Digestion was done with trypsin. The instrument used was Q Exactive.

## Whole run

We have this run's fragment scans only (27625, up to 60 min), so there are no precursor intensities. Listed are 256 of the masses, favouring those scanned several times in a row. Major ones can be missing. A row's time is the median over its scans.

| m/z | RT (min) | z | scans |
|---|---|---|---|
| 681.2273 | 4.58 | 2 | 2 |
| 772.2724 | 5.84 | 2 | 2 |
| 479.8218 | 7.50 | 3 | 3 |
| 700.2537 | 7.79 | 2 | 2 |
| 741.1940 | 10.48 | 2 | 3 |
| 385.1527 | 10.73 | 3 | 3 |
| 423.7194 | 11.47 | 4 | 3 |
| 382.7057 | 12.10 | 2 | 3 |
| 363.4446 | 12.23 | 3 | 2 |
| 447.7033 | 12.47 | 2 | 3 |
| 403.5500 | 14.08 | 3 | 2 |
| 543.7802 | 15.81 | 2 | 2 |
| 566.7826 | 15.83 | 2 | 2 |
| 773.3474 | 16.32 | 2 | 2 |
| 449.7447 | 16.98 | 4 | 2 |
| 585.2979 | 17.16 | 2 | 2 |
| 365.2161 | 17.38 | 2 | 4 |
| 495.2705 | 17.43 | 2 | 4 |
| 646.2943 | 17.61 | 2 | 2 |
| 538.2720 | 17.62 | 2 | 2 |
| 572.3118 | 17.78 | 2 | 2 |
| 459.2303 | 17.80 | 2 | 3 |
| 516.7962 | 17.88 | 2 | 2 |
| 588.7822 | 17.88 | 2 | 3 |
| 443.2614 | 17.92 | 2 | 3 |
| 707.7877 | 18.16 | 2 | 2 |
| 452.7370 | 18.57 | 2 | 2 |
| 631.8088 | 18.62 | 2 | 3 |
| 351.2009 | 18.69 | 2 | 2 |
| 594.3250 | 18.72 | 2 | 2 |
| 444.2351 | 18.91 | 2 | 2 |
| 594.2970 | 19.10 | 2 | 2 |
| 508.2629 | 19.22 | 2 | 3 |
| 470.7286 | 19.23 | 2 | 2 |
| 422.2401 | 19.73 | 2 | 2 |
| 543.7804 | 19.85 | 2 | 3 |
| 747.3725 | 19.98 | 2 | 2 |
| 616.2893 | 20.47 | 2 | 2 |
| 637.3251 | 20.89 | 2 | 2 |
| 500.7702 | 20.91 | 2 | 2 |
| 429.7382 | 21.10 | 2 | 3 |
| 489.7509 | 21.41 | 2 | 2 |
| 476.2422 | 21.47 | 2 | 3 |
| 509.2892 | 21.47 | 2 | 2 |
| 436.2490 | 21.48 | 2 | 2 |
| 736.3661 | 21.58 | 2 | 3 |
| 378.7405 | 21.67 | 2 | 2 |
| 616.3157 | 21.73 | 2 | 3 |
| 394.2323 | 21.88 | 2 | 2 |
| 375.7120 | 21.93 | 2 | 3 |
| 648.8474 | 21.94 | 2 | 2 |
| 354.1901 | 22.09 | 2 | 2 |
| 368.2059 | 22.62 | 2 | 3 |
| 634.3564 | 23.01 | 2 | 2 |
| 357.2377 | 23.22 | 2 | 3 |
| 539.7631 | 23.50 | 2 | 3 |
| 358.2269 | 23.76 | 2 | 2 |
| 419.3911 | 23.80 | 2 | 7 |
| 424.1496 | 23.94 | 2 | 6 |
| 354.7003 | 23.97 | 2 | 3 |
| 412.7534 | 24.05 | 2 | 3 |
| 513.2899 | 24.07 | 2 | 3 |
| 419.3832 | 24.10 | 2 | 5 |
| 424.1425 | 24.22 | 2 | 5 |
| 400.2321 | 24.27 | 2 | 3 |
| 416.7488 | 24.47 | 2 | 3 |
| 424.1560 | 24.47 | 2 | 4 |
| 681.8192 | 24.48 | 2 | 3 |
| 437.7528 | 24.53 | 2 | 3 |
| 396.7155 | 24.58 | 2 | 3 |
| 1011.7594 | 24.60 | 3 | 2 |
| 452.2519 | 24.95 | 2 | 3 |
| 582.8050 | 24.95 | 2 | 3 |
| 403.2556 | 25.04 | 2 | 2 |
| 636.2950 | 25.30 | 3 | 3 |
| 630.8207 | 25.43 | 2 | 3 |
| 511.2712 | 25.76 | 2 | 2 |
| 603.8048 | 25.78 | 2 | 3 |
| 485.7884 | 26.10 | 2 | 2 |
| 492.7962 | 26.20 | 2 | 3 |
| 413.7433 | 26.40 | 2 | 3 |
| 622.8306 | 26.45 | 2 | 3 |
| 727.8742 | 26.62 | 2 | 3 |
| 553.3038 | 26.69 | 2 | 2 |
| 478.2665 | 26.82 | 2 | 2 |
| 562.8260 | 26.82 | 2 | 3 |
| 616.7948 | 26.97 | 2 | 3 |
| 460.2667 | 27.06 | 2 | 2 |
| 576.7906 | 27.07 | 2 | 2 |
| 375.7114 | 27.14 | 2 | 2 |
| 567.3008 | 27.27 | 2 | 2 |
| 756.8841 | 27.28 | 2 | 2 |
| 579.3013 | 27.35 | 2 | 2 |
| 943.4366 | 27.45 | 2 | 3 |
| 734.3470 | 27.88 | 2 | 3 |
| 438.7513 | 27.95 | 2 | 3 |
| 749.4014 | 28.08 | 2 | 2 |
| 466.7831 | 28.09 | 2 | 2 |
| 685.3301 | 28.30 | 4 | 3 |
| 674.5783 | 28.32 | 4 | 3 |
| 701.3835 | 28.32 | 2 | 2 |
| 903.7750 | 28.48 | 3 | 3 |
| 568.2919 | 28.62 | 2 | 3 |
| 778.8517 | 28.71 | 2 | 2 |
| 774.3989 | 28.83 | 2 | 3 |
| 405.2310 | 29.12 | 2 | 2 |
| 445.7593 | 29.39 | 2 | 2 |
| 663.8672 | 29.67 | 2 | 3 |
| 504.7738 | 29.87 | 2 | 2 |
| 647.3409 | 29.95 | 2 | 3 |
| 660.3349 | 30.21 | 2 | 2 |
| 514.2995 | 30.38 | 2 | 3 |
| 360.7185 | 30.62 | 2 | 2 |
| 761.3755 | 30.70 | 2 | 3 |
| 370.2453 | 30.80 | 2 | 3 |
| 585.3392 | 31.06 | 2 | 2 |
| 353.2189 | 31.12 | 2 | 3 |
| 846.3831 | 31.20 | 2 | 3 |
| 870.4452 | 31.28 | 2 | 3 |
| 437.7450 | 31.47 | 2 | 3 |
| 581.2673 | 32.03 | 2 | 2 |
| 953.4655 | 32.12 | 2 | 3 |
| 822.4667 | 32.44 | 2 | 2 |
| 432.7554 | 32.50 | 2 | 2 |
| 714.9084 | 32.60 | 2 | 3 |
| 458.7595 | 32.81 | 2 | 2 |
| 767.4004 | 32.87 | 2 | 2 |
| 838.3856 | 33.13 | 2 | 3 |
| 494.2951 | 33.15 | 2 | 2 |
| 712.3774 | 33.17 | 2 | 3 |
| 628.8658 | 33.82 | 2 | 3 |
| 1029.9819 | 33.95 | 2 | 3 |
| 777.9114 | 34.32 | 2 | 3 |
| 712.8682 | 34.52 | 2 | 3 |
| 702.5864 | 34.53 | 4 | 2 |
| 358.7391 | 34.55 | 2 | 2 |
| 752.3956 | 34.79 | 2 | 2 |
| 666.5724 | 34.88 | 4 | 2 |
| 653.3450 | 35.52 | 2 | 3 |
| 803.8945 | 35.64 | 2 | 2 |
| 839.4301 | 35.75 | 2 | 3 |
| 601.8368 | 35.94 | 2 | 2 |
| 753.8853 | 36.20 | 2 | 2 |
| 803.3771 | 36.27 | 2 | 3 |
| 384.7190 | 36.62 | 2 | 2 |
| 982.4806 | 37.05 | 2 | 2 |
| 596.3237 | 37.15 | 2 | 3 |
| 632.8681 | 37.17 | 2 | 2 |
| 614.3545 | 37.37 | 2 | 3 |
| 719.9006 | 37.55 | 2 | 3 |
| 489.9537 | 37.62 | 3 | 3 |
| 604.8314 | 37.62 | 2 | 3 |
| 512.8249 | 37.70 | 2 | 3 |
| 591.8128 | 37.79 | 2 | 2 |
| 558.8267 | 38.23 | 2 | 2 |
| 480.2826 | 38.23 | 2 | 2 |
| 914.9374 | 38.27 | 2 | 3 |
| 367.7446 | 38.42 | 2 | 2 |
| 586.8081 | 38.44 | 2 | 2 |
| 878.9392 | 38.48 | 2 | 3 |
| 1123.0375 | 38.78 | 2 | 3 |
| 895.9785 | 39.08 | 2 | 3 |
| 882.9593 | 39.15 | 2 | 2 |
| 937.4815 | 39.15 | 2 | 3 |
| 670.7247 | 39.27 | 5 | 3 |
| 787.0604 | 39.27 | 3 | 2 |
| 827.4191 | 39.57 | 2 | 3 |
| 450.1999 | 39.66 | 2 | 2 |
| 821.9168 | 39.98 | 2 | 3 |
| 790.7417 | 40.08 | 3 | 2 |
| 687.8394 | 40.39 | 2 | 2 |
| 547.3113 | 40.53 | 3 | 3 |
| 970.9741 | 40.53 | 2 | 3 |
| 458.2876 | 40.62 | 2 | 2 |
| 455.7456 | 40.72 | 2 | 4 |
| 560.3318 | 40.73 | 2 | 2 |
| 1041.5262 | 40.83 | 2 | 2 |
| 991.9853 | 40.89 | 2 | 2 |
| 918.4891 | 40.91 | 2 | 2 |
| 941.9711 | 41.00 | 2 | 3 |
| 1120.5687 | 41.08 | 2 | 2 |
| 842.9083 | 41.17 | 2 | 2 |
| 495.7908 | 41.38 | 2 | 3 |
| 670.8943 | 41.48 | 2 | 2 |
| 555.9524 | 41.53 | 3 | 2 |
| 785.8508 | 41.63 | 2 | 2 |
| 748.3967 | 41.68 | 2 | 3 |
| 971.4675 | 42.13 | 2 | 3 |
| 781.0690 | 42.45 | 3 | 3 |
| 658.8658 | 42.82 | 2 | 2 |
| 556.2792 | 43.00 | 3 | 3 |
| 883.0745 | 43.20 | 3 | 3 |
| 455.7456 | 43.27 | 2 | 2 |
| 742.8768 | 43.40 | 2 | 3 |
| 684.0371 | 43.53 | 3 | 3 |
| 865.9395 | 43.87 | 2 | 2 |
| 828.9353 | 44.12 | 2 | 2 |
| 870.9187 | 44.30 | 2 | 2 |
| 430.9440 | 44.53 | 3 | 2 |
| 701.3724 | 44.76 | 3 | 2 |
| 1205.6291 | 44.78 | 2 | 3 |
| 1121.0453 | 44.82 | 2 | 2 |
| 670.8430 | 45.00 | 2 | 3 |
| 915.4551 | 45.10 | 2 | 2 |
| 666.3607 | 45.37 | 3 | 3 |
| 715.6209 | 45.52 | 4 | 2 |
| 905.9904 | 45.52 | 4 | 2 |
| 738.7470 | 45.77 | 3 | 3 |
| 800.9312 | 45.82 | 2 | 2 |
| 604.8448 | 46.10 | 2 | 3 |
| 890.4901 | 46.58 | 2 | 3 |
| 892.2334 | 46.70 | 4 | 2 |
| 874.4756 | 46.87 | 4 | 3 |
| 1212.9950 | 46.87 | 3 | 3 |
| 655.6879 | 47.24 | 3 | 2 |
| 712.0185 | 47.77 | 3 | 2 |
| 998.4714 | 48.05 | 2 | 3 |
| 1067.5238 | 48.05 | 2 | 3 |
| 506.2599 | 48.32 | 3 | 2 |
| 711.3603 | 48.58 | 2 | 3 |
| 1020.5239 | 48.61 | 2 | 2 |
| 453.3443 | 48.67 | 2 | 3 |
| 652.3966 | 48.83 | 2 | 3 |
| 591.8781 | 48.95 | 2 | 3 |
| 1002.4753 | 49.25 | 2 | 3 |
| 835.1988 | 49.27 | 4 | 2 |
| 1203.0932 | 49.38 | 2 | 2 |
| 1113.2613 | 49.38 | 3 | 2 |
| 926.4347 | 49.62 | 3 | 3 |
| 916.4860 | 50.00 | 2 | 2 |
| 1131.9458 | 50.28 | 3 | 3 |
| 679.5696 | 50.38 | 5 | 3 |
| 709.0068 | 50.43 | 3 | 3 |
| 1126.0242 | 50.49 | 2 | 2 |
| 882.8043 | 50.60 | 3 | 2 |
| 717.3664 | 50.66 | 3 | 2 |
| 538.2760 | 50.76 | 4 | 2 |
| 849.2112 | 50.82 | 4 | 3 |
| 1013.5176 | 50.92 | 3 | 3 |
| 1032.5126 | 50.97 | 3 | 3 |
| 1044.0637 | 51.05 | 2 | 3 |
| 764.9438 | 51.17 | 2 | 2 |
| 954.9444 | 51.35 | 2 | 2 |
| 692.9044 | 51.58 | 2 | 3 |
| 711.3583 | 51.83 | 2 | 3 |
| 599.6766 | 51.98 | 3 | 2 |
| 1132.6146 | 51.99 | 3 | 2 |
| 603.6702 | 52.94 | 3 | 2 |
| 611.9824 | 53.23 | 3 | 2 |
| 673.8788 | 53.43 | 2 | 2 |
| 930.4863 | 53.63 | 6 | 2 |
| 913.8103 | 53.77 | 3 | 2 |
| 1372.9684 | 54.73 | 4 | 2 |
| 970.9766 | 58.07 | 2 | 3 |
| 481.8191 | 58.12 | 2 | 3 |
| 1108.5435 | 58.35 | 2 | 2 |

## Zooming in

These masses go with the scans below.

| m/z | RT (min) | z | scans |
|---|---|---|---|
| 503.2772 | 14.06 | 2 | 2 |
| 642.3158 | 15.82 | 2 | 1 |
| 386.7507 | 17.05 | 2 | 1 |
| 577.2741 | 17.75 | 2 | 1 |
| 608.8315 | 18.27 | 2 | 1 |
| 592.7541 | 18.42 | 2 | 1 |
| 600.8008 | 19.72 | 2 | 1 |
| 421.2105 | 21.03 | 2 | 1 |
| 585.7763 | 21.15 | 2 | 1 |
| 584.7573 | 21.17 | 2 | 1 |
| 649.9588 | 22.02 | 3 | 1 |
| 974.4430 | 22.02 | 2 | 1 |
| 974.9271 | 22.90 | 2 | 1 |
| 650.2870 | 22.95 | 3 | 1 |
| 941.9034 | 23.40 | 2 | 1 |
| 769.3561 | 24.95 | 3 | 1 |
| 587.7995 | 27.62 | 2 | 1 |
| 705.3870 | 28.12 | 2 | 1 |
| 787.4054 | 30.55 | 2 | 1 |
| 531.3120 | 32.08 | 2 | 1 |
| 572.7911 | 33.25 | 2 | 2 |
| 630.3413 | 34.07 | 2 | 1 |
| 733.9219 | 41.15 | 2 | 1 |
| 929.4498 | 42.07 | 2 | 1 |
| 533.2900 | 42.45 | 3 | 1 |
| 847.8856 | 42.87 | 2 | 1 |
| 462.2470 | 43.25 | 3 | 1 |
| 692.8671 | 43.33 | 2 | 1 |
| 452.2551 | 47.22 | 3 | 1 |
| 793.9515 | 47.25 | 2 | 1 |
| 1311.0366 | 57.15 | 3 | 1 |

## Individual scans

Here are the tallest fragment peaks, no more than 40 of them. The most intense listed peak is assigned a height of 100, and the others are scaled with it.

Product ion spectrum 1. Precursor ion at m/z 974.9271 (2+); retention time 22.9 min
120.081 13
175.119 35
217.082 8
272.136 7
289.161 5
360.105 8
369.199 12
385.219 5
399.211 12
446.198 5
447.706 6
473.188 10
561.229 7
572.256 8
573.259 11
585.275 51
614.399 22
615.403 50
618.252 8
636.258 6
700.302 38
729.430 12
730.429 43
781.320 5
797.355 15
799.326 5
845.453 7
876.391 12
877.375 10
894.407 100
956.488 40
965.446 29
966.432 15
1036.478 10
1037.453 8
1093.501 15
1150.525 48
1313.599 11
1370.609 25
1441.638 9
Fragment matches: 175.119: y1 +R, 399.211: y3 +SH, 585.275: y5 +GE, 700.302: y6 +N[+0.9840], 797.355: y7 +P, 894.407: y8 +P, 965.446: y9 +A, 1036.478: y10 +A, 1093.501: y11 +G, 1150.525: y12 +G, 1313.599: y13 +Y, 1370.609: y14 +G, 1441.638: y15 +A, 217.082: b2 +TD, 636.258: b7, 799.326: b8 +Y, 876.391: y8-H2O, 877.375: y8-NH3, 561.229: b6-H2O, 618.252: b7-H2O, 781.320: b8-H2O, 120.081: imm(F)
Assignment: TDFGSAGYGGAAPPN[+0.9840]GESHR, 0.99

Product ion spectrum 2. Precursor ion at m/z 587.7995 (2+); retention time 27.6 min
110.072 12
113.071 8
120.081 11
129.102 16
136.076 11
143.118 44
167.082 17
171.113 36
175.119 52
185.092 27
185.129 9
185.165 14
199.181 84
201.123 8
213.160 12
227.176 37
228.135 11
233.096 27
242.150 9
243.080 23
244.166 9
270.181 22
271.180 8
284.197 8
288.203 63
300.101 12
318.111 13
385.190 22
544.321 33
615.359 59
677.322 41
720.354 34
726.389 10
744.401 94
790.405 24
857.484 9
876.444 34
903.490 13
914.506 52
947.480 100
Fragment matches: 175.119: y1 +R, 288.203: y2 +L, 544.321: y5 +GQA, 615.359: y6 +A, 744.401: y7 +E, 857.484: y8 +I, 914.506: y9 +G, 318.111: b3 +EMG, 271.180: y2-NH3, 726.389: y7-H2O, 243.080: b2-H2O, 300.101: b3-H2O, 233.096: a2, 143.118: internal GI-CO, 171.113: internal GI, 185.129: internal AL
Assignment: EMGIEAGQALR, 0.99

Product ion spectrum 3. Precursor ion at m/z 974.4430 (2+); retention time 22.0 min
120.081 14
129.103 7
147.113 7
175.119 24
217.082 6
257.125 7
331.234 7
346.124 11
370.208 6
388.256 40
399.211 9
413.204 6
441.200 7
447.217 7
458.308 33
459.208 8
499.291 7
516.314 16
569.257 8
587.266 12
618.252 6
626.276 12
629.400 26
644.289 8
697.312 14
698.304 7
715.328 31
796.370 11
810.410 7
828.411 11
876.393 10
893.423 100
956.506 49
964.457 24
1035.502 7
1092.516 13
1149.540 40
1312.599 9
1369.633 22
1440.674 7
Compared with scan 1, this peptide measures about 0.97 Da lighter. Shared peaks include that scan's b2, y1 and y3. Shifted by that mass: scan 1's y7 to 796.370, y8 to 893.423, y9 to 964.457, y10 to 1035.502, y11 to 1092.516.
Fragment matches: 175.119: y1 +R, 399.211: y3 +SH, 796.370: y7, 893.423: y8 +P, 964.457: y9 +A, 1035.502: y10 +A, 1092.516: y11 +G, 1149.540: y12 +G, 1312.599: y13 +Y, 1369.633: y14 +G, 1440.674: y15 +A, 217.082: b2 +TD, 876.393: y8-NH3, 618.252: b7-H2O, 257.125: internal GGAA, 120.081: imm(F)
Assignment: TDFGSAGYGGAAPPNGESHR, 0.90

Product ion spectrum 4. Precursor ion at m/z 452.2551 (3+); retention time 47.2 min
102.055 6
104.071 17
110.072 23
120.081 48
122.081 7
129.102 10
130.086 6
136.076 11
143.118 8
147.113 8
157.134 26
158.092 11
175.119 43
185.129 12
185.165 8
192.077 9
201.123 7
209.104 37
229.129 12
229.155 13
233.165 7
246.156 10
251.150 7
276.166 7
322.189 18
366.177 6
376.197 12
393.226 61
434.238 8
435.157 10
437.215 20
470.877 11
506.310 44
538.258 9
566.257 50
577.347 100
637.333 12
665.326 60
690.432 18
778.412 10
Fragment matches: 175.119: y1 +R, 246.156: y2 +A, 393.226: y3 +F, 506.310: y4 +I, 577.347: y5 +A, 690.432: y6 +I, 209.104: b2 +AH, 322.189: b3 +L, 437.215: b4 +D, 566.257: b5 +E, 665.326: b6 +V, 778.412: b7 +I, 158.092: y1-NH3, 229.129: y2-NH3, 376.197: y3-NH3, 637.333: a6, 157.134: internal IA-CO, 185.129: internal IA, 251.150: internal HL, 366.177: internal HLD, 102.055: imm(E), 110.072: imm(H), 120.081: imm(F)
Assignment: AHLDEVIAIFAR, 0.99

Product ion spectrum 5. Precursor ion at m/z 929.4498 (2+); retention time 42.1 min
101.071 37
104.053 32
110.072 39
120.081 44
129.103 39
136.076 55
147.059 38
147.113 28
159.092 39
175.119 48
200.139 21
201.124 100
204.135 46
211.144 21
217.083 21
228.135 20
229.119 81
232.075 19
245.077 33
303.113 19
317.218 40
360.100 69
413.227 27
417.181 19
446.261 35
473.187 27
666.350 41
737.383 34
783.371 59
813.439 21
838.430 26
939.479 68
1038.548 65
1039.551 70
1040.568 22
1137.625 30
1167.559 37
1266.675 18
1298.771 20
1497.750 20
Fragment matches: 147.113: y1 +K, 204.135: y2 +G, 317.218: y3 +L, 446.261: y4 +E, 666.350: y6 +GY, 737.383: y7 +A, 838.430: y8 +T, 939.479: y9 +T, 1038.548: y10 +V, 1137.625: y11 +V, 229.119: b2 +DL, 417.181: b4 +MG, 129.103: y1-H2O, 201.124: a2, 232.075: internal GC[+71.0371], 104.053: imm(M), 136.076: imm(Y), 1039.551: y10+i
Assignment: DLMGC[+71.0371]Q[+0.9840]VVTTAGYELGK picked at isotope +1, 0.80; DLMGC[+71.0371]QVVTTAGYELGK picked at isotope +2, 0.10

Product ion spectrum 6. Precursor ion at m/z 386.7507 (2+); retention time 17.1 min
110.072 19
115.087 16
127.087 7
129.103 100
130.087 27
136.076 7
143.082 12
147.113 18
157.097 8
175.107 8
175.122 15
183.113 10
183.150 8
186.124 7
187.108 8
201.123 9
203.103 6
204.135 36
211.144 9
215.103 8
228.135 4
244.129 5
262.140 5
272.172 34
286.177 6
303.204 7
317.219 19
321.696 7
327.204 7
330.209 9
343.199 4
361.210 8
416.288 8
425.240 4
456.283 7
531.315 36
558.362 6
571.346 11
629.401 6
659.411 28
Fragment matches: 147.113: y1 +K, 204.135: y2 +G, 317.219: y3 +I, 416.288: y4 +V, 531.315: y5 +D, 659.411: y6 +K, 330.209: y6^2, 456.283: b4, 129.103: y1-H2O, 130.087: y1-NH3, 186.124: y2-H2O, 187.108: y2-NH3, 321.696: y6-NH3^2, 343.199: internal KDV
Assignment: IKDVIGK, 0.99

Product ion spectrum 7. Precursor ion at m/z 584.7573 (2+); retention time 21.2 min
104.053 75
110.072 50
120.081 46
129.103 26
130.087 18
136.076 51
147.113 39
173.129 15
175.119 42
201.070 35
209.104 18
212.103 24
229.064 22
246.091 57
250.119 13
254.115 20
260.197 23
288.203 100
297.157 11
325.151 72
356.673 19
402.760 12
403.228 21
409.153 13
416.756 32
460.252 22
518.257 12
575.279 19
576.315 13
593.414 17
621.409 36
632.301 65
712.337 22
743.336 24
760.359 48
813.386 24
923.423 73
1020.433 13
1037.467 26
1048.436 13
Fragment matches: 175.119: y1 +R, 288.203: y2 +L, 403.228: y3 +D, 518.257: y4 +D, 632.301: y5 +N, 760.359: y6 +Q, 923.423: y7 +Y, 1037.467: y8 +N, 246.091: b2 +MN, 409.153: b3 +Y, 743.336: y6-NH3, 1020.433: y8-NH3, 229.064: b2-NH3, 104.053: imm(M), 136.076: imm(Y)
Assignment: MNYQNDDLR, 0.99

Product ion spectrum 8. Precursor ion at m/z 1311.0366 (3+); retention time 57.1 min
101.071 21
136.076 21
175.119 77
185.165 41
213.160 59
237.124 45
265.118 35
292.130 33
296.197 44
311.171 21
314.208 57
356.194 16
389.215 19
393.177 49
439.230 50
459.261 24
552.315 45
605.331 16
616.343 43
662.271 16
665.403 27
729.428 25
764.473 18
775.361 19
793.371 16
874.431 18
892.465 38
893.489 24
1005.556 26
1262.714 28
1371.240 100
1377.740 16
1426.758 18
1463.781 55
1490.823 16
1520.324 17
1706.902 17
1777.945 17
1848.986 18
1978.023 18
Fragment matches: 175.119: y1 +R, 389.215: y3 +VD, 616.343: y6 +GAV, 729.428: y7 +L, 1262.714: y11, 1377.740: y12 +D, 1490.823: y13 +I, 1706.902: y15 +TD, 1777.945: y16 +A, 1848.986: y17 +A, 1978.023: y18 +E, 1371.240: y25^2, 213.160: b2 +LV, 314.208: b3 +T, 605.331: b5 +YQ, 1426.758: y26-NH3^2, 296.197: b3-H2O, 459.261: b4-H2O, 874.431: b8-H2O, 185.165: a2, 237.124: internal TY-CO, 265.118: internal TY, 292.130: internal YQ, 311.171: internal PVN, 356.194: internal NQI, 393.177: internal TYQ, 439.230: internal QPVN, 552.315: internal PVNQI, 665.403: internal PVNQIL, 101.071: imm(Q), 136.076: imm(Y)
Assignment: LVTYQTDALGQPVNQILVEAATDIDKELYLGAVVDR, 0.90

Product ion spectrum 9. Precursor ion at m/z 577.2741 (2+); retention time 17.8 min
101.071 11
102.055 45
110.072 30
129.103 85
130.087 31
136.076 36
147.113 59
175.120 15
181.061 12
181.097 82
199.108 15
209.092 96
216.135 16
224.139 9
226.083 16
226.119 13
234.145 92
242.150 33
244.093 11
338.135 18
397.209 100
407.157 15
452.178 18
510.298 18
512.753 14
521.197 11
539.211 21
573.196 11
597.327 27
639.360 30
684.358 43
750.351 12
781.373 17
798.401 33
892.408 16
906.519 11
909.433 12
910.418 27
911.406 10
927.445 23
Fragment matches: 147.113: y1 +K, 234.145: y2 +S, 397.209: y3 +Y, 510.298: y4 +I, 597.327: y5 +S, 684.358: y6 +S, 798.401: y7 +N, 927.445: y8 +E, 512.753: y9^2 +P, 129.103: y1-H2O, 130.087: y1-NH3, 216.135: y2-H2O, 781.373: y7-NH3, 909.433: y8-H2O, 910.418: y8-NH3, 209.092: b2-H2O, 338.135: b3-H2O, 452.178: b4-H2O, 539.211: b5-H2O, 102.055: a1, 199.108: a2, 226.083: internal EN-H2O, 244.093: internal EN, 136.076: imm(Y)
Assignment: EPENSSIYSK, 0.99

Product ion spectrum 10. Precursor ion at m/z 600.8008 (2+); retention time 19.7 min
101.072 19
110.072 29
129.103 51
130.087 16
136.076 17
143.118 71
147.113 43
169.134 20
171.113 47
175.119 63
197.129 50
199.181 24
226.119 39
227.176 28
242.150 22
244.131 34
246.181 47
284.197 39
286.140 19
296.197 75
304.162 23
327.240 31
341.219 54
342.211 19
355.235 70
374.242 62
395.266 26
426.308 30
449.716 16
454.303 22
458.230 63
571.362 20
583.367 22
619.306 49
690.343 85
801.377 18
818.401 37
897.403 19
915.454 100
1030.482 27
Fragment matches: 175.119: y1 +R, 304.162: y2 +E, 619.306: y5 +SVE, 690.343: y6 +A, 818.401: y7 +Q, 915.454: y8 +P, 458.230: y8^2, 1030.482: y9 +D, 171.113: b2 +AV, 286.140: b3 +D, 801.377: y7-NH3, 449.716: y8-NH3^2, 143.118: a2, 226.119: internal PQ, 101.072: imm(Q)
Assignment: AVDPQASVEER, 0.99

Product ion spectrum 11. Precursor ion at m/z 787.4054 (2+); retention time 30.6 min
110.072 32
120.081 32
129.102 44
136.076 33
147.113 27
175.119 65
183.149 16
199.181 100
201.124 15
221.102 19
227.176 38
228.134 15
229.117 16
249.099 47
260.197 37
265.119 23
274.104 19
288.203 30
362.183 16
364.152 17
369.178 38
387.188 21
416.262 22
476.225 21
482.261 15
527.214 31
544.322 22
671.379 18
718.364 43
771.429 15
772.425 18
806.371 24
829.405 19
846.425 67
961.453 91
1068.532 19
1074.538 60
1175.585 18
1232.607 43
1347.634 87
Fragment matches: 175.119: y1 +R, 288.203: y2 +L, 416.262: y3 +Q, 544.322: y4 +Q, 718.364: y5 +C[+71.0371], 846.425: y6 +Q, 961.453: y7 +D, 1074.538: y8 +L, 1175.585: y9 +T, 1232.607: y10 +G, 1347.634: y11 +D, 227.176: b2 +IL, 829.405: y6-NH3, 482.261: b5-H2O, 199.181: a2, 201.124: internal LD-CO, 229.117: internal LD, 274.104: internal DGT, 387.188: internal LDGT
Assignment: ILDGTLDQC[+71.0371]QQLR, 0.99

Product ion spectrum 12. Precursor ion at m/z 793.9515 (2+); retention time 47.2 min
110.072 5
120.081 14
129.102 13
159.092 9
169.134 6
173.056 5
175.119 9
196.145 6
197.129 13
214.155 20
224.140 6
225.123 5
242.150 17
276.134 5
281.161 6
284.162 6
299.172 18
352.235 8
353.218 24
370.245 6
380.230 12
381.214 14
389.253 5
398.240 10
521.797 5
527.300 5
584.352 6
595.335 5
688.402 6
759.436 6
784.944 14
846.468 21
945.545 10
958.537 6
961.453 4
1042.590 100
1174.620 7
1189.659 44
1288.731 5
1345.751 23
Fragment matches: 175.119: y1 +R, 389.253: y3 +TL, 688.402: y6 +GIE, 759.436: y7 +A, 846.468: y8 +S, 945.545: y9 +V, 1042.590: y10 +P, 521.797: y10^2, 1189.659: y11 +F, 595.335: y11^2, 1288.731: y12 +V, 1345.751: y13 +G, 242.150: b2 +QL, 299.172: b3 +G, 398.240: b4 +V, 224.140: b2-H2O, 225.123: b2-NH3, 281.161: b3-H2O, 380.230: b4-H2O, 381.214: b4-NH3, 527.300: b5-H2O, 214.155: a2, 370.245: a4, 784.944: precursor-H2O^2, 169.134: internal PV-CO, 197.129: internal PV, 284.162: internal PVS, 120.081: imm(F)
Assignment: QLGVFPVSAGIETLR, 0.99

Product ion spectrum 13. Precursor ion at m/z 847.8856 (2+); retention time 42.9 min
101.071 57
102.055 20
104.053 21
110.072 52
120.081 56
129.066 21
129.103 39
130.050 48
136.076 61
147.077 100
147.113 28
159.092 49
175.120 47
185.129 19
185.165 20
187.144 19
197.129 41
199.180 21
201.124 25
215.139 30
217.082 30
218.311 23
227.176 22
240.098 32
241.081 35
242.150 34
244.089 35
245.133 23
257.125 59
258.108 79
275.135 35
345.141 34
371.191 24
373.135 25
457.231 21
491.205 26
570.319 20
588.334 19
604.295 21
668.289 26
Fragment matches: 147.077: y1 +Q, 275.135: y2 +Q, 491.205: y4 +TD, 604.295: y5 +L, 242.150: b2 +QL, 371.191: b3 +E, 129.066: y1-H2O, 130.050: y1-NH3, 257.125: y2-H2O, 258.108: y2-NH3, 373.135: y3-NH3, 668.289: b6-NH3, 101.071: a1, 187.144: internal LT-CO, 197.129: internal LT-H2O, 215.139: internal LT, 217.082: internal TD, 345.141: internal TDQ, 102.055: imm(E), 136.076: imm(Y), 159.092: imm(W)
Assignment: QLEEQGYGWLTDQQ, 0.85; something unlisted, 0.15

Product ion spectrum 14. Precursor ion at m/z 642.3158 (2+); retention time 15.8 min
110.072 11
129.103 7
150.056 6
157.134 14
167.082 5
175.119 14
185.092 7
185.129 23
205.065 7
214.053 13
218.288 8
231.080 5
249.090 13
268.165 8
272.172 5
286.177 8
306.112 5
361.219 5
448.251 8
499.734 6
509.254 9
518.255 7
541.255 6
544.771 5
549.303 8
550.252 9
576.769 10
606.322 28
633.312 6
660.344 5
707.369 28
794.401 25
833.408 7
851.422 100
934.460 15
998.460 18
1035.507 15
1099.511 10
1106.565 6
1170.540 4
Fragment matches: 175.119: y1 +R, 361.219: y3 +SV, 448.251: y4 +S, 549.303: y5 +T, 606.322: y6 +G, 707.369: y7 +T, 794.401: y8 +S, 851.422: y9 +G, 998.460: y10 +M[+15.9949], 499.734: y10^2, 1099.511: y11 +T, 550.252: y11^2, 1170.540: y12 +A, 185.129: b2 +IA, 286.177: b3 +T, 833.408: y9-H2O, 934.460: y10-CH4SO, 1035.507: y11-CH4SO, 518.255: y11-CH4SO^2, 541.255: y11-H2O^2, 576.769: y12-H2O^2, 268.165: b3-H2O, 157.134: a2, 633.312: precursor-H2O^2, 205.065: internal M[+15.9949]G, 231.080: internal TM[+15.9949]-H2O, 249.090: internal TM[+15.9949], 306.112: internal TM[+15.9949]G
Assignment: IATM[+15.9949]GSTGTSSVR, 0.99

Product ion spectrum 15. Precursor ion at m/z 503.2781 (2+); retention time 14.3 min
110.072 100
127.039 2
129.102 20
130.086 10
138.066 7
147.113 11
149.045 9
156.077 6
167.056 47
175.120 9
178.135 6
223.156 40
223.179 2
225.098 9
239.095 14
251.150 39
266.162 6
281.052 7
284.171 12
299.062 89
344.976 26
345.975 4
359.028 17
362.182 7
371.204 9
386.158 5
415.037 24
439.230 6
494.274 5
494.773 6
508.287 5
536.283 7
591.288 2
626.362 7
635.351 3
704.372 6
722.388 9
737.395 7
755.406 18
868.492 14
Fragment matches: 147.113: y1 +K, 284.171: y2 +H, 371.204: y3 +S, 626.362: y6 +GVV, 755.406: y7 +E, 868.492: y8 +L, 251.150: b2 +HL, 536.283: b5 +EGV, 635.351: b6 +V, 722.388: b7 +S, 129.102: y1-H2O, 130.086: y1-NH3, 266.162: y2-H2O, 737.395: y7-H2O, 362.182: b3-H2O, 704.372: b7-H2O, 223.156: a2, 508.287: a5, 494.274: precursor-H2O^2, 225.098: internal SH, 110.072: imm(H)
Assignment: HLEGVVSHK, 0.99

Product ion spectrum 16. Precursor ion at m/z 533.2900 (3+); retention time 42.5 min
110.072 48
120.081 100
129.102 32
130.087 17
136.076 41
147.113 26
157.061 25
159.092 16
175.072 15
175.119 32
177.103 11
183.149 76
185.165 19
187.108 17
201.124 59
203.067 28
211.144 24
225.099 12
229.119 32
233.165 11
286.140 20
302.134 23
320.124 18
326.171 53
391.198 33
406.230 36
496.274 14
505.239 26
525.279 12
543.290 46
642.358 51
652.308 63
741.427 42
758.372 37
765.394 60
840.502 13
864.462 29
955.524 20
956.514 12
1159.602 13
Fragment matches: 147.113: y1 +K, 406.230: y4 +SAT, 543.290: y5 +H, 642.358: y6 +V, 741.427: y7 +V, 840.502: y8 +V, 955.524: y9 +D, 1159.602: y11 +GF, 211.144: b2 +PL, 326.171: b3 +D, 496.274: b5 +LG, 758.372: b7 +FD, 956.514: b9 +VV, 129.102: y1-H2O, 130.087: y1-NH3, 525.279: y5-H2O, 183.149: a2, 201.124: internal LD-CO, 225.099: internal HS, 229.119: internal LD, 286.140: internal DLG, 320.124: internal GFD, 110.072: imm(H), 120.081: imm(F)
Assignment: PLDLGFDVVVHSATK, 0.99

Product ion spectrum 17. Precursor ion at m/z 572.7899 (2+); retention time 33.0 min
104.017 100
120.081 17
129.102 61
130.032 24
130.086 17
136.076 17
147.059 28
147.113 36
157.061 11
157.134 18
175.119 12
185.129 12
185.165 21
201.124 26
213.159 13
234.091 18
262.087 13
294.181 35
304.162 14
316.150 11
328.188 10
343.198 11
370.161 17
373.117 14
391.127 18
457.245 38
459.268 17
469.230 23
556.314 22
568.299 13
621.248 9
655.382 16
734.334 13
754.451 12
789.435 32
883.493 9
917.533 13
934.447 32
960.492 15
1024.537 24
Fragment matches: 147.113: y1 +K, 294.181: y2 +F, 457.245: y3 +Y, 556.314: y4 +V, 655.382: y5 +V, 754.451: y6 +V, 883.493: y7 +E, 262.087: b2 +C[+71.0371]S, 391.127: b3 +E, 129.102: y1-H2O, 130.086: y1-NH3, 373.117: b3-H2O, 147.059: a1, 234.091: a2, 316.150: internal SEV, 328.188: internal EVV, 120.081: imm(F), 136.076: imm(Y)
Assignment: C[+71.0371]SEVVVYFK, 0.99

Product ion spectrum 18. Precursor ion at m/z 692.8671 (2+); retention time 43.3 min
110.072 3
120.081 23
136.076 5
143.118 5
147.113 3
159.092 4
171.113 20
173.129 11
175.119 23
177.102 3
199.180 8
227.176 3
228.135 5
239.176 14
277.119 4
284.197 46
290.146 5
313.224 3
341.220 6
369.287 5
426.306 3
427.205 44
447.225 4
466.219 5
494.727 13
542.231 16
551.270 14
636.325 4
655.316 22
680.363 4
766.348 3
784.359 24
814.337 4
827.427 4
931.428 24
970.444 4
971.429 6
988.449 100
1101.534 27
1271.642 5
Fragment matches: 175.119: y1 +R, 290.146: y2 +D, 427.205: y3 +H, 542.231: y4 +D, 655.316: y5 +I, 784.359: y6 +E, 931.428: y7 +F, 466.219: y7^2, 988.449: y8 +G, 494.727: y8^2, 1101.534: y9 +L, 551.270: y9^2, 1271.642: y11 +GL, 636.325: y11^2, 171.113: b2 +LG, 284.197: b3 +L, 766.348: y6-H2O, 970.444: y8-H2O, 971.429: y8-NH3, 143.118: a2, 199.180: internal LL-CO, 227.176: internal LL, 277.119: internal FE, 341.220: internal GLLG, 447.225: internal LGFE, 110.072: imm(H), 120.081: imm(F)
Assignment: LGLLGFEIDHDR, 0.99

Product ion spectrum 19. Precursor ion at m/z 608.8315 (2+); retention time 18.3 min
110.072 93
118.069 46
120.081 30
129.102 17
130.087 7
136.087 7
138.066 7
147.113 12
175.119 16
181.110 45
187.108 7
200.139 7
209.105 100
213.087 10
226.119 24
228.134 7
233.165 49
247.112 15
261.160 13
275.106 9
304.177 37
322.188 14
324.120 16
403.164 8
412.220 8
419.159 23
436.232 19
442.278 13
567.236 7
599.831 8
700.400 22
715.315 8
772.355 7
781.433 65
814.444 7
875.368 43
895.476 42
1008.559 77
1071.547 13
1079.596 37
Fragment matches: 175.119: y1 +R, 442.278: y4 +PIG, 781.433: y7 +PNQ, 895.476: y8 +N, 1008.559: y9 +L, 1079.596: y10 +A, 209.105: b2 +HA, 322.188: b3 +L, 436.232: b4 +N, 304.177: b3-H2O, 181.110: a2, 599.831: precursor-H2O^2, 200.139: internal LN-CO, 226.119: internal QP, 228.134: internal LN, 110.072: imm(H)
Assignment: HALNPNQPIGR, 0.99

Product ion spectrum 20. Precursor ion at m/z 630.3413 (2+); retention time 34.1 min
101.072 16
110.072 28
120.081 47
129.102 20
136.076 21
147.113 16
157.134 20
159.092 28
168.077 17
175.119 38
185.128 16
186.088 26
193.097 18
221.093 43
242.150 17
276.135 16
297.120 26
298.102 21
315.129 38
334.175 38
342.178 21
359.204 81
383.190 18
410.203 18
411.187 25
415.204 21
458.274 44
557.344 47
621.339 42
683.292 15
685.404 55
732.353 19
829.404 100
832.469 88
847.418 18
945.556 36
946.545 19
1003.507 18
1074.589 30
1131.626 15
Fragment matches: 175.119: y1 +R, 359.204: y3 +PS, 458.274: y4 +V, 557.344: y5 +V, 685.404: y6 +Q, 832.469: y7 +F, 945.556: y8 +I, 1074.589: y9 +E, 1131.626: y10 +G, 186.088: b2 +QG, 315.129: b3 +E, 342.178: y3-NH3, 168.077: b2-H2O, 297.120: b3-H2O, 298.102: b3-NH3, 410.203: b4-H2O, 411.187: b4-NH3, 101.072: a1, 621.339: precursor-H2O^2, 276.135: internal FQ, 120.081: imm(F)
Assignment: QGEIFQVVPSR, 0.99

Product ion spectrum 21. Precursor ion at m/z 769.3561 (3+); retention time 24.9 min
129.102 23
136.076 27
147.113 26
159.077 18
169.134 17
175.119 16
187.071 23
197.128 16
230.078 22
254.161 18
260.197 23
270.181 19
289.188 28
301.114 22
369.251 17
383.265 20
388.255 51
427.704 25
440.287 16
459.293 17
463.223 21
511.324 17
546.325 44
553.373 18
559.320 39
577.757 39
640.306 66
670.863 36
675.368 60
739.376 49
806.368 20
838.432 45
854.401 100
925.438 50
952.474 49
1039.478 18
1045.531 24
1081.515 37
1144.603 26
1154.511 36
Fragment matches: 147.113: y1 +K, 260.197: y2 +L, 388.255: y4 +GA, 459.293: y5 +A, 546.325: y6 +S, 675.368: y7 +E, 838.432: y8 +Y, 952.474: y9 +N, 1081.515: y10 +E, 254.161: b2 +RP, 640.306: b6, 739.376: b7 +V, 854.401: b8 +D, 427.704: b8^2, 925.438: b9 +A, 463.223: b9^2, 1039.478: b10 +N, 1154.511: b11 +D, 577.757: b11^2, 129.102: y1-H2O, 159.077: internal SA, 187.071: internal DA, 230.078: internal ND, 301.114: internal DAN, 136.076: imm(Y)
Assignment: RPPSSDVDANDAENYESAGALK, 0.99

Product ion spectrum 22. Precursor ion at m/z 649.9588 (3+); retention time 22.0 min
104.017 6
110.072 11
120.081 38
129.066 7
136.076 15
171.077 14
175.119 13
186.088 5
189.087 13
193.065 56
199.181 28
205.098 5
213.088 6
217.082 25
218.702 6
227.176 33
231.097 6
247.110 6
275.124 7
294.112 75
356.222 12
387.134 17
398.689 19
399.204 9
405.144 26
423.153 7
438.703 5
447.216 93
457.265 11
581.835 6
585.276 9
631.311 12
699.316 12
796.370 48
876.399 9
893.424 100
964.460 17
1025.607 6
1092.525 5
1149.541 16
Same neutral mass as scan 3, in a different charge state and at about the same time. The peaks in common include that scan's b2, y1, y7, y8, y9, y11 and y12.
Fragment matches: 175.119: y1 +R, 585.276: y5, 699.316: y6 +N, 796.370: y7 +P, 398.689: y7^2, 893.424: y8 +P, 447.216: y8^2, 964.460: y9 +A, 1092.525: y11 +GA, 1149.541: y12 +G, 217.082: b2 +TD, 876.399: y8-NH3, 438.703: y8-NH3^2, 189.087: a2, 129.066: internal AG, 186.088: internal GGA, 205.098: internal FG, 110.072: imm(H), 120.081: imm(F), 136.076: imm(Y)
Assignment: TDFGSAGYGGAAPPNGESHR, 0.99

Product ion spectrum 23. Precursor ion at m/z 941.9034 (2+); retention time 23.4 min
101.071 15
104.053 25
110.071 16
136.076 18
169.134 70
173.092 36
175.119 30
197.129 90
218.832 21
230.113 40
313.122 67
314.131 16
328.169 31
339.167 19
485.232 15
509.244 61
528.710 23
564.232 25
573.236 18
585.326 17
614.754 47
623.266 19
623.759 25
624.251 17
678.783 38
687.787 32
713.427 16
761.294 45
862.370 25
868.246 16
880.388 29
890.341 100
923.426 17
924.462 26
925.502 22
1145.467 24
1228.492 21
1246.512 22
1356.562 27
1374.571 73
Fragment matches: 313.122: y2 +MY, 509.244: y4 +PV, 761.294: b7, 890.341: b8 +E, 1145.467: b11 +PSA, 573.236: b11^2, 1246.512: b12 +T, 623.759: b12^2, 1374.571: b13 +Q, 687.787: b13^2, 528.710: b10-H2O^2, 564.232: b11-H2O^2, 1228.492: b12-H2O, 614.754: b12-H2O^2, 1356.562: b13-H2O, 678.783: b13-H2O^2, 169.134: internal PV-CO, 173.092: internal AT, 197.129: internal PV, 230.113: internal TQ, 328.169: internal PVM, 101.071: imm(Q), 104.053: imm(M), 110.071: imm(H), 136.076: imm(Y)
Assignment: HGHNEADEPSATQPVMY, 0.90

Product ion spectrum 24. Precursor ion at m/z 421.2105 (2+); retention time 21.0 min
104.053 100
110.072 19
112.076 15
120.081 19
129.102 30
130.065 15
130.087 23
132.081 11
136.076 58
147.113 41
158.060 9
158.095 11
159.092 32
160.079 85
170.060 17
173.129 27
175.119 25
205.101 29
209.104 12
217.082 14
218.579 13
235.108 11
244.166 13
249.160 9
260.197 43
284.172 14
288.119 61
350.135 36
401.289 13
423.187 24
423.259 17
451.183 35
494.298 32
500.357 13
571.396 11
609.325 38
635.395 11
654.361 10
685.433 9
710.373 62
Fragment matches: 147.113: y1 +K, 260.197: y2 +I, 423.259: y3 +Y, 494.298: y4 +A, 609.325: y5 +D, 710.373: y6 +T, 129.102: y1-H2O, 130.087: y1-NH3, 205.101: a2, 217.082: internal TD, 235.108: internal AY, 288.119: internal TDA, 350.135: internal DAY, 451.183: internal TDAY, 104.053: imm(M), 136.076: imm(Y)
Assignment: MTDAYIK, 0.99

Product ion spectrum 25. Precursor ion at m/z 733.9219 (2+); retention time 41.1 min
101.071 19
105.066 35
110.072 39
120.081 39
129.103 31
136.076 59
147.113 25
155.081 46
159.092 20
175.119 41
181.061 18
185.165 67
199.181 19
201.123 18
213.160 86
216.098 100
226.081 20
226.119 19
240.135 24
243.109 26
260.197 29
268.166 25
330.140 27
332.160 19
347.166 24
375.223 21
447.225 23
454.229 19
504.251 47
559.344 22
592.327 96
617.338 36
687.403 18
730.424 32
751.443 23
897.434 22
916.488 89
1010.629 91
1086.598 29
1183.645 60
Fragment matches: 175.119: y1 +R, 504.251: y5, 617.338: y6 +I, 730.424: y7 +I, 916.488: y9 +GE, 1086.598: y11 +GI, 1183.645: y12 +P, 592.327: y12^2, 213.160: b2 +VL, 185.165: a2, 155.081: internal PG, 216.098: internal SQ, 226.119: internal APG, 268.166: internal PGI, 330.140: internal GGSQ, 454.229: internal PGIGE, 101.071: imm(Q)
Assignment: VLAPGIGEIIGGSQR, 0.99

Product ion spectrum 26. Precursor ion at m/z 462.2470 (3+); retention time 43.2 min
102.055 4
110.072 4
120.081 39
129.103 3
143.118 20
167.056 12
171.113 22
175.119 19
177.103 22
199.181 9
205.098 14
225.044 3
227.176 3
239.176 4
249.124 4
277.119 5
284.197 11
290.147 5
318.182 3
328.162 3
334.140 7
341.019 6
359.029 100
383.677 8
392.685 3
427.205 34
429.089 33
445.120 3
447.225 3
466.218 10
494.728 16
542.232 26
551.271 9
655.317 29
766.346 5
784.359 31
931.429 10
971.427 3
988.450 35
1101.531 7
Same neutral mass as scan 18, at another charge and at about the same time. Recurring here: that scan's y5, y6, y7, y7^2, y8, y8^2, y9 and y9^2.
Fragment matches: 175.119: y1 +R, 290.147: y2 +D, 427.205: y3 +H, 542.232: y4 +D, 655.317: y5 +I, 328.162: y5^2, 784.359: y6 +E, 392.685: y6^2, 931.429: y7 +F, 466.218: y7^2, 988.450: y8 +G, 494.728: y8^2, 1101.531: y9 +L, 551.271: y9^2, 171.113: b2 +LG, 284.197: b3 +L, 766.346: y6-H2O, 383.677: y6-H2O^2, 971.427: y8-NH3, 143.118: a2, 177.103: internal GF-CO, 199.181: internal LL-CO, 205.098: internal GF, 227.176: internal LL, 249.124: internal FE-CO, 277.119: internal FE, 318.182: internal LGF, 334.140: internal GFE, 447.225: internal LGFE, 102.055: imm(E), 110.072: imm(H), 120.081: imm(F)
Assignment: LGLLGFEIDHDR, 0.99

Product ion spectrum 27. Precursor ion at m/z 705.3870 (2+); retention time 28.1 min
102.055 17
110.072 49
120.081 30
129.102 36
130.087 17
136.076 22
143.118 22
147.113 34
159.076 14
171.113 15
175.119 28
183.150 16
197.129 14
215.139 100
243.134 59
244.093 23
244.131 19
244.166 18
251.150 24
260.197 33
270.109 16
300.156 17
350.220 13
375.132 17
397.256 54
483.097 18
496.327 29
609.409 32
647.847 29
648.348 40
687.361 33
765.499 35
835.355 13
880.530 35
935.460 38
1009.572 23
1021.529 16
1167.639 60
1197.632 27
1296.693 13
Fragment matches: 147.113: y1 +K, 260.197: y2 +L, 397.256: y3 +H, 496.327: y4 +V, 609.409: y5 +I, 765.499: y7 +GV, 880.530: y8 +D, 1009.572: y9 +E, 1167.639: y11 +GT, 1296.693: y12 +E, 243.134: b2 +IE, 300.156: b3 +G, 129.102: y1-H2O, 130.087: y1-NH3, 215.139: a2, 159.076: internal GT, 251.150: internal HL, 350.220: internal IVH, 102.055: imm(E), 110.072: imm(H)
Assignment: IEGTEDGVIVHLK, 0.99

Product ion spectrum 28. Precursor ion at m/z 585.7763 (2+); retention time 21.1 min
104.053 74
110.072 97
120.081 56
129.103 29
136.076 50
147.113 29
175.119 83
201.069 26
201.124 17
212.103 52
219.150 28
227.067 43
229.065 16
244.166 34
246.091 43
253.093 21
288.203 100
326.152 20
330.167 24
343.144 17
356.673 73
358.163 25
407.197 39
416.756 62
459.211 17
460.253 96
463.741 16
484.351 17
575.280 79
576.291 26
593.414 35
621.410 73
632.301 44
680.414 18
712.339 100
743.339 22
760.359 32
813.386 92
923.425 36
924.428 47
Fragment matches: 175.119: y1 +R, 460.253: y4 +GVE, 575.280: y5 +D, 712.339: y6 +H, 356.673: y6^2, 813.386: y7 +T, 407.197: y7^2, 463.741: y8^2 +L, 358.163: b3 +[+42.0106]-SDL, 459.211: b4 +T, 227.067: b2-H2O, 330.167: a3, 253.093: internal HD, 110.072: imm(H)
Assignment: [+42.0106]-SDLTHDGVER, 0.99

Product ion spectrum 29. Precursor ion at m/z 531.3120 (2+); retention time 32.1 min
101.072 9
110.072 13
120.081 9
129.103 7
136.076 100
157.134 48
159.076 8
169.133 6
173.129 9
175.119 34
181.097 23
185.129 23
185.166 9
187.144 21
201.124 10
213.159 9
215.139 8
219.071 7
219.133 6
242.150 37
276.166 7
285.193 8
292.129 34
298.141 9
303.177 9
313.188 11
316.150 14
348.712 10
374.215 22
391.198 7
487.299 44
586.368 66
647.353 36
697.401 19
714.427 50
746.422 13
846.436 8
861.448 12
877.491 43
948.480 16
Fragment matches: 175.119: y1 +R, 303.177: y2 +Q, 374.215: y3 +A, 487.299: y4 +L, 586.368: y5 +V, 714.427: y6 +Q, 877.491: y7 +Y, 185.129: b2 +AL, 697.401: y6-NH3, 157.134: a2, 185.166: internal VL-CO, 213.159: internal VL, 292.129: internal YQ, 313.188: internal LAQ, 391.198: internal YQV, 101.072: imm(Q), 136.076: imm(Y)
Assignment: ALYQVLAQR, 0.99
Looks chimeric with: ISDVPEFVR/2 at m/z 531.29, with 201.124: b2, 316.150: b3, 647.353: y5, 746.422: y6, 861.448: y7, 948.480: y8

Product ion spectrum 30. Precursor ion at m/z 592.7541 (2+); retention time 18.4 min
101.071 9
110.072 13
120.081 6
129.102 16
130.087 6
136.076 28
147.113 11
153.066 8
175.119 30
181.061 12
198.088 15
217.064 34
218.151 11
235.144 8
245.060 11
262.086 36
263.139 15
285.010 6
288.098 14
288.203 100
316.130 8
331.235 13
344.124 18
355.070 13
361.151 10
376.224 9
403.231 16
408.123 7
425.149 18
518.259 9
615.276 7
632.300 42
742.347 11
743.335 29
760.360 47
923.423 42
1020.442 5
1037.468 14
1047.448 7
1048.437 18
Against scan 7, the neutral mass is about 15.99 Da heavier. Recurring here: scan 7's y1, y2, y3, y4, y5, y6, y7 and y8. Shifted by that mass: scan 7's b2 to 262.086, b3 to 425.149.
Fragment matches: 175.119: y1 +R, 288.203: y2 +L, 403.231: y3 +D, 518.259: y4 +D, 632.300: y5 +N, 760.360: y6 +Q, 923.423: y7 +Y, 1037.468: y8 +N, 262.086: b2 +M[+15.9949]N, 425.149: b3 +Y, 615.276: y5-NH3, 742.347: y6-H2O, 743.335: y6-NH3, 1020.442: y8-NH3, 198.088: b2-CH4SO, 245.060: b2-NH3, 361.151: b3-CH4SO, 408.123: b3-NH3, 101.071: imm(Q), 136.076: imm(Y)
Assignment: M[+15.9949]NYQNDDLR, 0.99

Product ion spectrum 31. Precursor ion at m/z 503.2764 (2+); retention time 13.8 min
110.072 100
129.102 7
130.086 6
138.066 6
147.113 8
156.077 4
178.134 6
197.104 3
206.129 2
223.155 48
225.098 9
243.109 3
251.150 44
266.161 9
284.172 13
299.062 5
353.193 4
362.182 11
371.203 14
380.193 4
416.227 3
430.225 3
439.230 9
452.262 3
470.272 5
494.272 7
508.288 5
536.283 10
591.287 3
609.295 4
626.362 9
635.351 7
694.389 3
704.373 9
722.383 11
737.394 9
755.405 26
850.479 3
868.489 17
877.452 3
Same precursor as scan 15. The peaks in common include scan 15's b6, b7, y1, y2, y3, y6, y7 and y8.
Fragment matches: 147.113: y1 +K, 284.172: y2 +H, 371.203: y3 +S, 470.272: y4 +V, 626.362: y6 +GV, 755.405: y7 +E, 868.489: y8 +L, 251.150: b2 +HL, 380.193: b3 +E, 536.283: b5 +GV, 635.351: b6 +V, 722.383: b7 +S, 430.225: b8^2 +H, 129.102: y1-H2O, 130.086: y1-NH3, 266.161: y2-H2O, 353.193: y3-H2O, 452.262: y4-H2O, 737.394: y7-H2O, 850.479: y8-H2O, 362.182: b3-H2O, 704.373: b7-H2O, 223.155: a2, 508.288: a5, 694.389: a7, 494.272: precursor-H2O^2, 197.104: internal SH-CO, 225.098: internal SH, 110.072: imm(H)
Assignment: HLEGVVSHK, 0.99

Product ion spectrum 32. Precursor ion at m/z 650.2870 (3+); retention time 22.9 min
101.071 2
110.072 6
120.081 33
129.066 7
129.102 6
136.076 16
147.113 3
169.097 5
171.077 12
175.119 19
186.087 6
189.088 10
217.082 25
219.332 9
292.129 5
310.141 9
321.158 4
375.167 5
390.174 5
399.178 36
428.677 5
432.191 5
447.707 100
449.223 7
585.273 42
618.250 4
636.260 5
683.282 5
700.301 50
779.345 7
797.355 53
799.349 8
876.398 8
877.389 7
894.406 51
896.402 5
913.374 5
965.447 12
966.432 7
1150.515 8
The same neutral mass as scan 1, at another charge and at about the same time. Shared peaks include scan 1's b7, y1, y5, y6, y7, y8, y9 and y12.
Fragment matches: 175.119: y1 +R, 585.273: y5, 700.301: y6 +N[+0.9840], 797.355: y7 +P, 399.178: y7^2, 894.406: y8 +P, 447.707: y8^2, 965.447: y9 +A, 1150.515: y12 +GGA, 217.082: b2 +TD, 636.260: b7, 913.374: b10 +YGG, 779.345: y7-H2O, 390.174: y7-H2O^2, 876.398: y8-H2O, 877.389: y8-NH3, 618.250: b7-H2O, 189.088: a2, 101.071: internal AG-CO, 129.066: internal AG, 169.097: internal AP, 186.087: internal GGA, 292.129: internal FGS, 310.141: internal PPN[+0.9840], 110.072: imm(H), 120.081: imm(F), 136.076: imm(Y)
Assignment: TDFGSAGYGGAAPPN[+0.9840]GESHR, 0.98

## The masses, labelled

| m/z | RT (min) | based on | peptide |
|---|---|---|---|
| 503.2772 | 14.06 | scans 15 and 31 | HLEGVVSHK |
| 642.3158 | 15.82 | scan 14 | IATM[+15.9949]GSTGTSSVR |
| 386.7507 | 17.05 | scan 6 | IKDVIGK |
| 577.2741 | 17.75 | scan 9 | EPENSSIYSK |
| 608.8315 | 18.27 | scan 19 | HALNPNQPIGR |
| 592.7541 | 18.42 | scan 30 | M[+15.9949]NYQNDDLR |
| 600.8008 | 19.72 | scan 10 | AVDPQASVEER |
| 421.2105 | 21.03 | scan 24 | MTDAYIK |
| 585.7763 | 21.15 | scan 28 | [+42.0106]-SDLTHDGVER |
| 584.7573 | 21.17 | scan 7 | MNYQNDDLR |
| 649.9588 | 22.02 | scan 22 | TDFGSAGYGGAAPPNGESHR |
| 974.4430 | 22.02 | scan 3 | TDFGSAGYGGAAPPNGESHR |
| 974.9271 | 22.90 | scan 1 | TDFGSAGYGGAAPPN[+0.9840]GESHR |
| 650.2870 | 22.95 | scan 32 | TDFGSAGYGGAAPPN[+0.9840]GESHR |
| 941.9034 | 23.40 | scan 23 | HGHNEADEPSATQPVMY |
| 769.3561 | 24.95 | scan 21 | RPPSSDVDANDAENYESAGALK |
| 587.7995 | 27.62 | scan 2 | EMGIEAGQALR |
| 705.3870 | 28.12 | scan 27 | IEGTEDGVIVHLK |
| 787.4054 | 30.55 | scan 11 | ILDGTLDQC[+71.0371]QQLR |
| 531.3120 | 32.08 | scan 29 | ALYQVLAQR |
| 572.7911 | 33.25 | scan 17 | C[+71.0371]SEVVVYFK |
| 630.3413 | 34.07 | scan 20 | QGEIFQVVPSR |
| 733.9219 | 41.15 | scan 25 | VLAPGIGEIIGGSQR |
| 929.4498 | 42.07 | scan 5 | DLMGC[+71.0371]Q[+0.9840]VVTTAGYELGK picked at isotope +1 (uncertain) |
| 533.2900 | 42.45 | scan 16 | PLDLGFDVVVHSATK |
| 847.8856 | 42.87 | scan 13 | QLEEQGYGWLTDQQ |
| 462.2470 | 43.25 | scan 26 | LGLLGFEIDHDR |
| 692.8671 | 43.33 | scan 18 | LGLLGFEIDHDR |
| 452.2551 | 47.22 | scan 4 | AHLDEVIAIFAR |
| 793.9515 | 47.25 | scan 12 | QLGVFPVSAGIETLR |
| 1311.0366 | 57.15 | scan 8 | LVTYQTDALGQPVNQILVEAATDIDKELYLGAVVDR |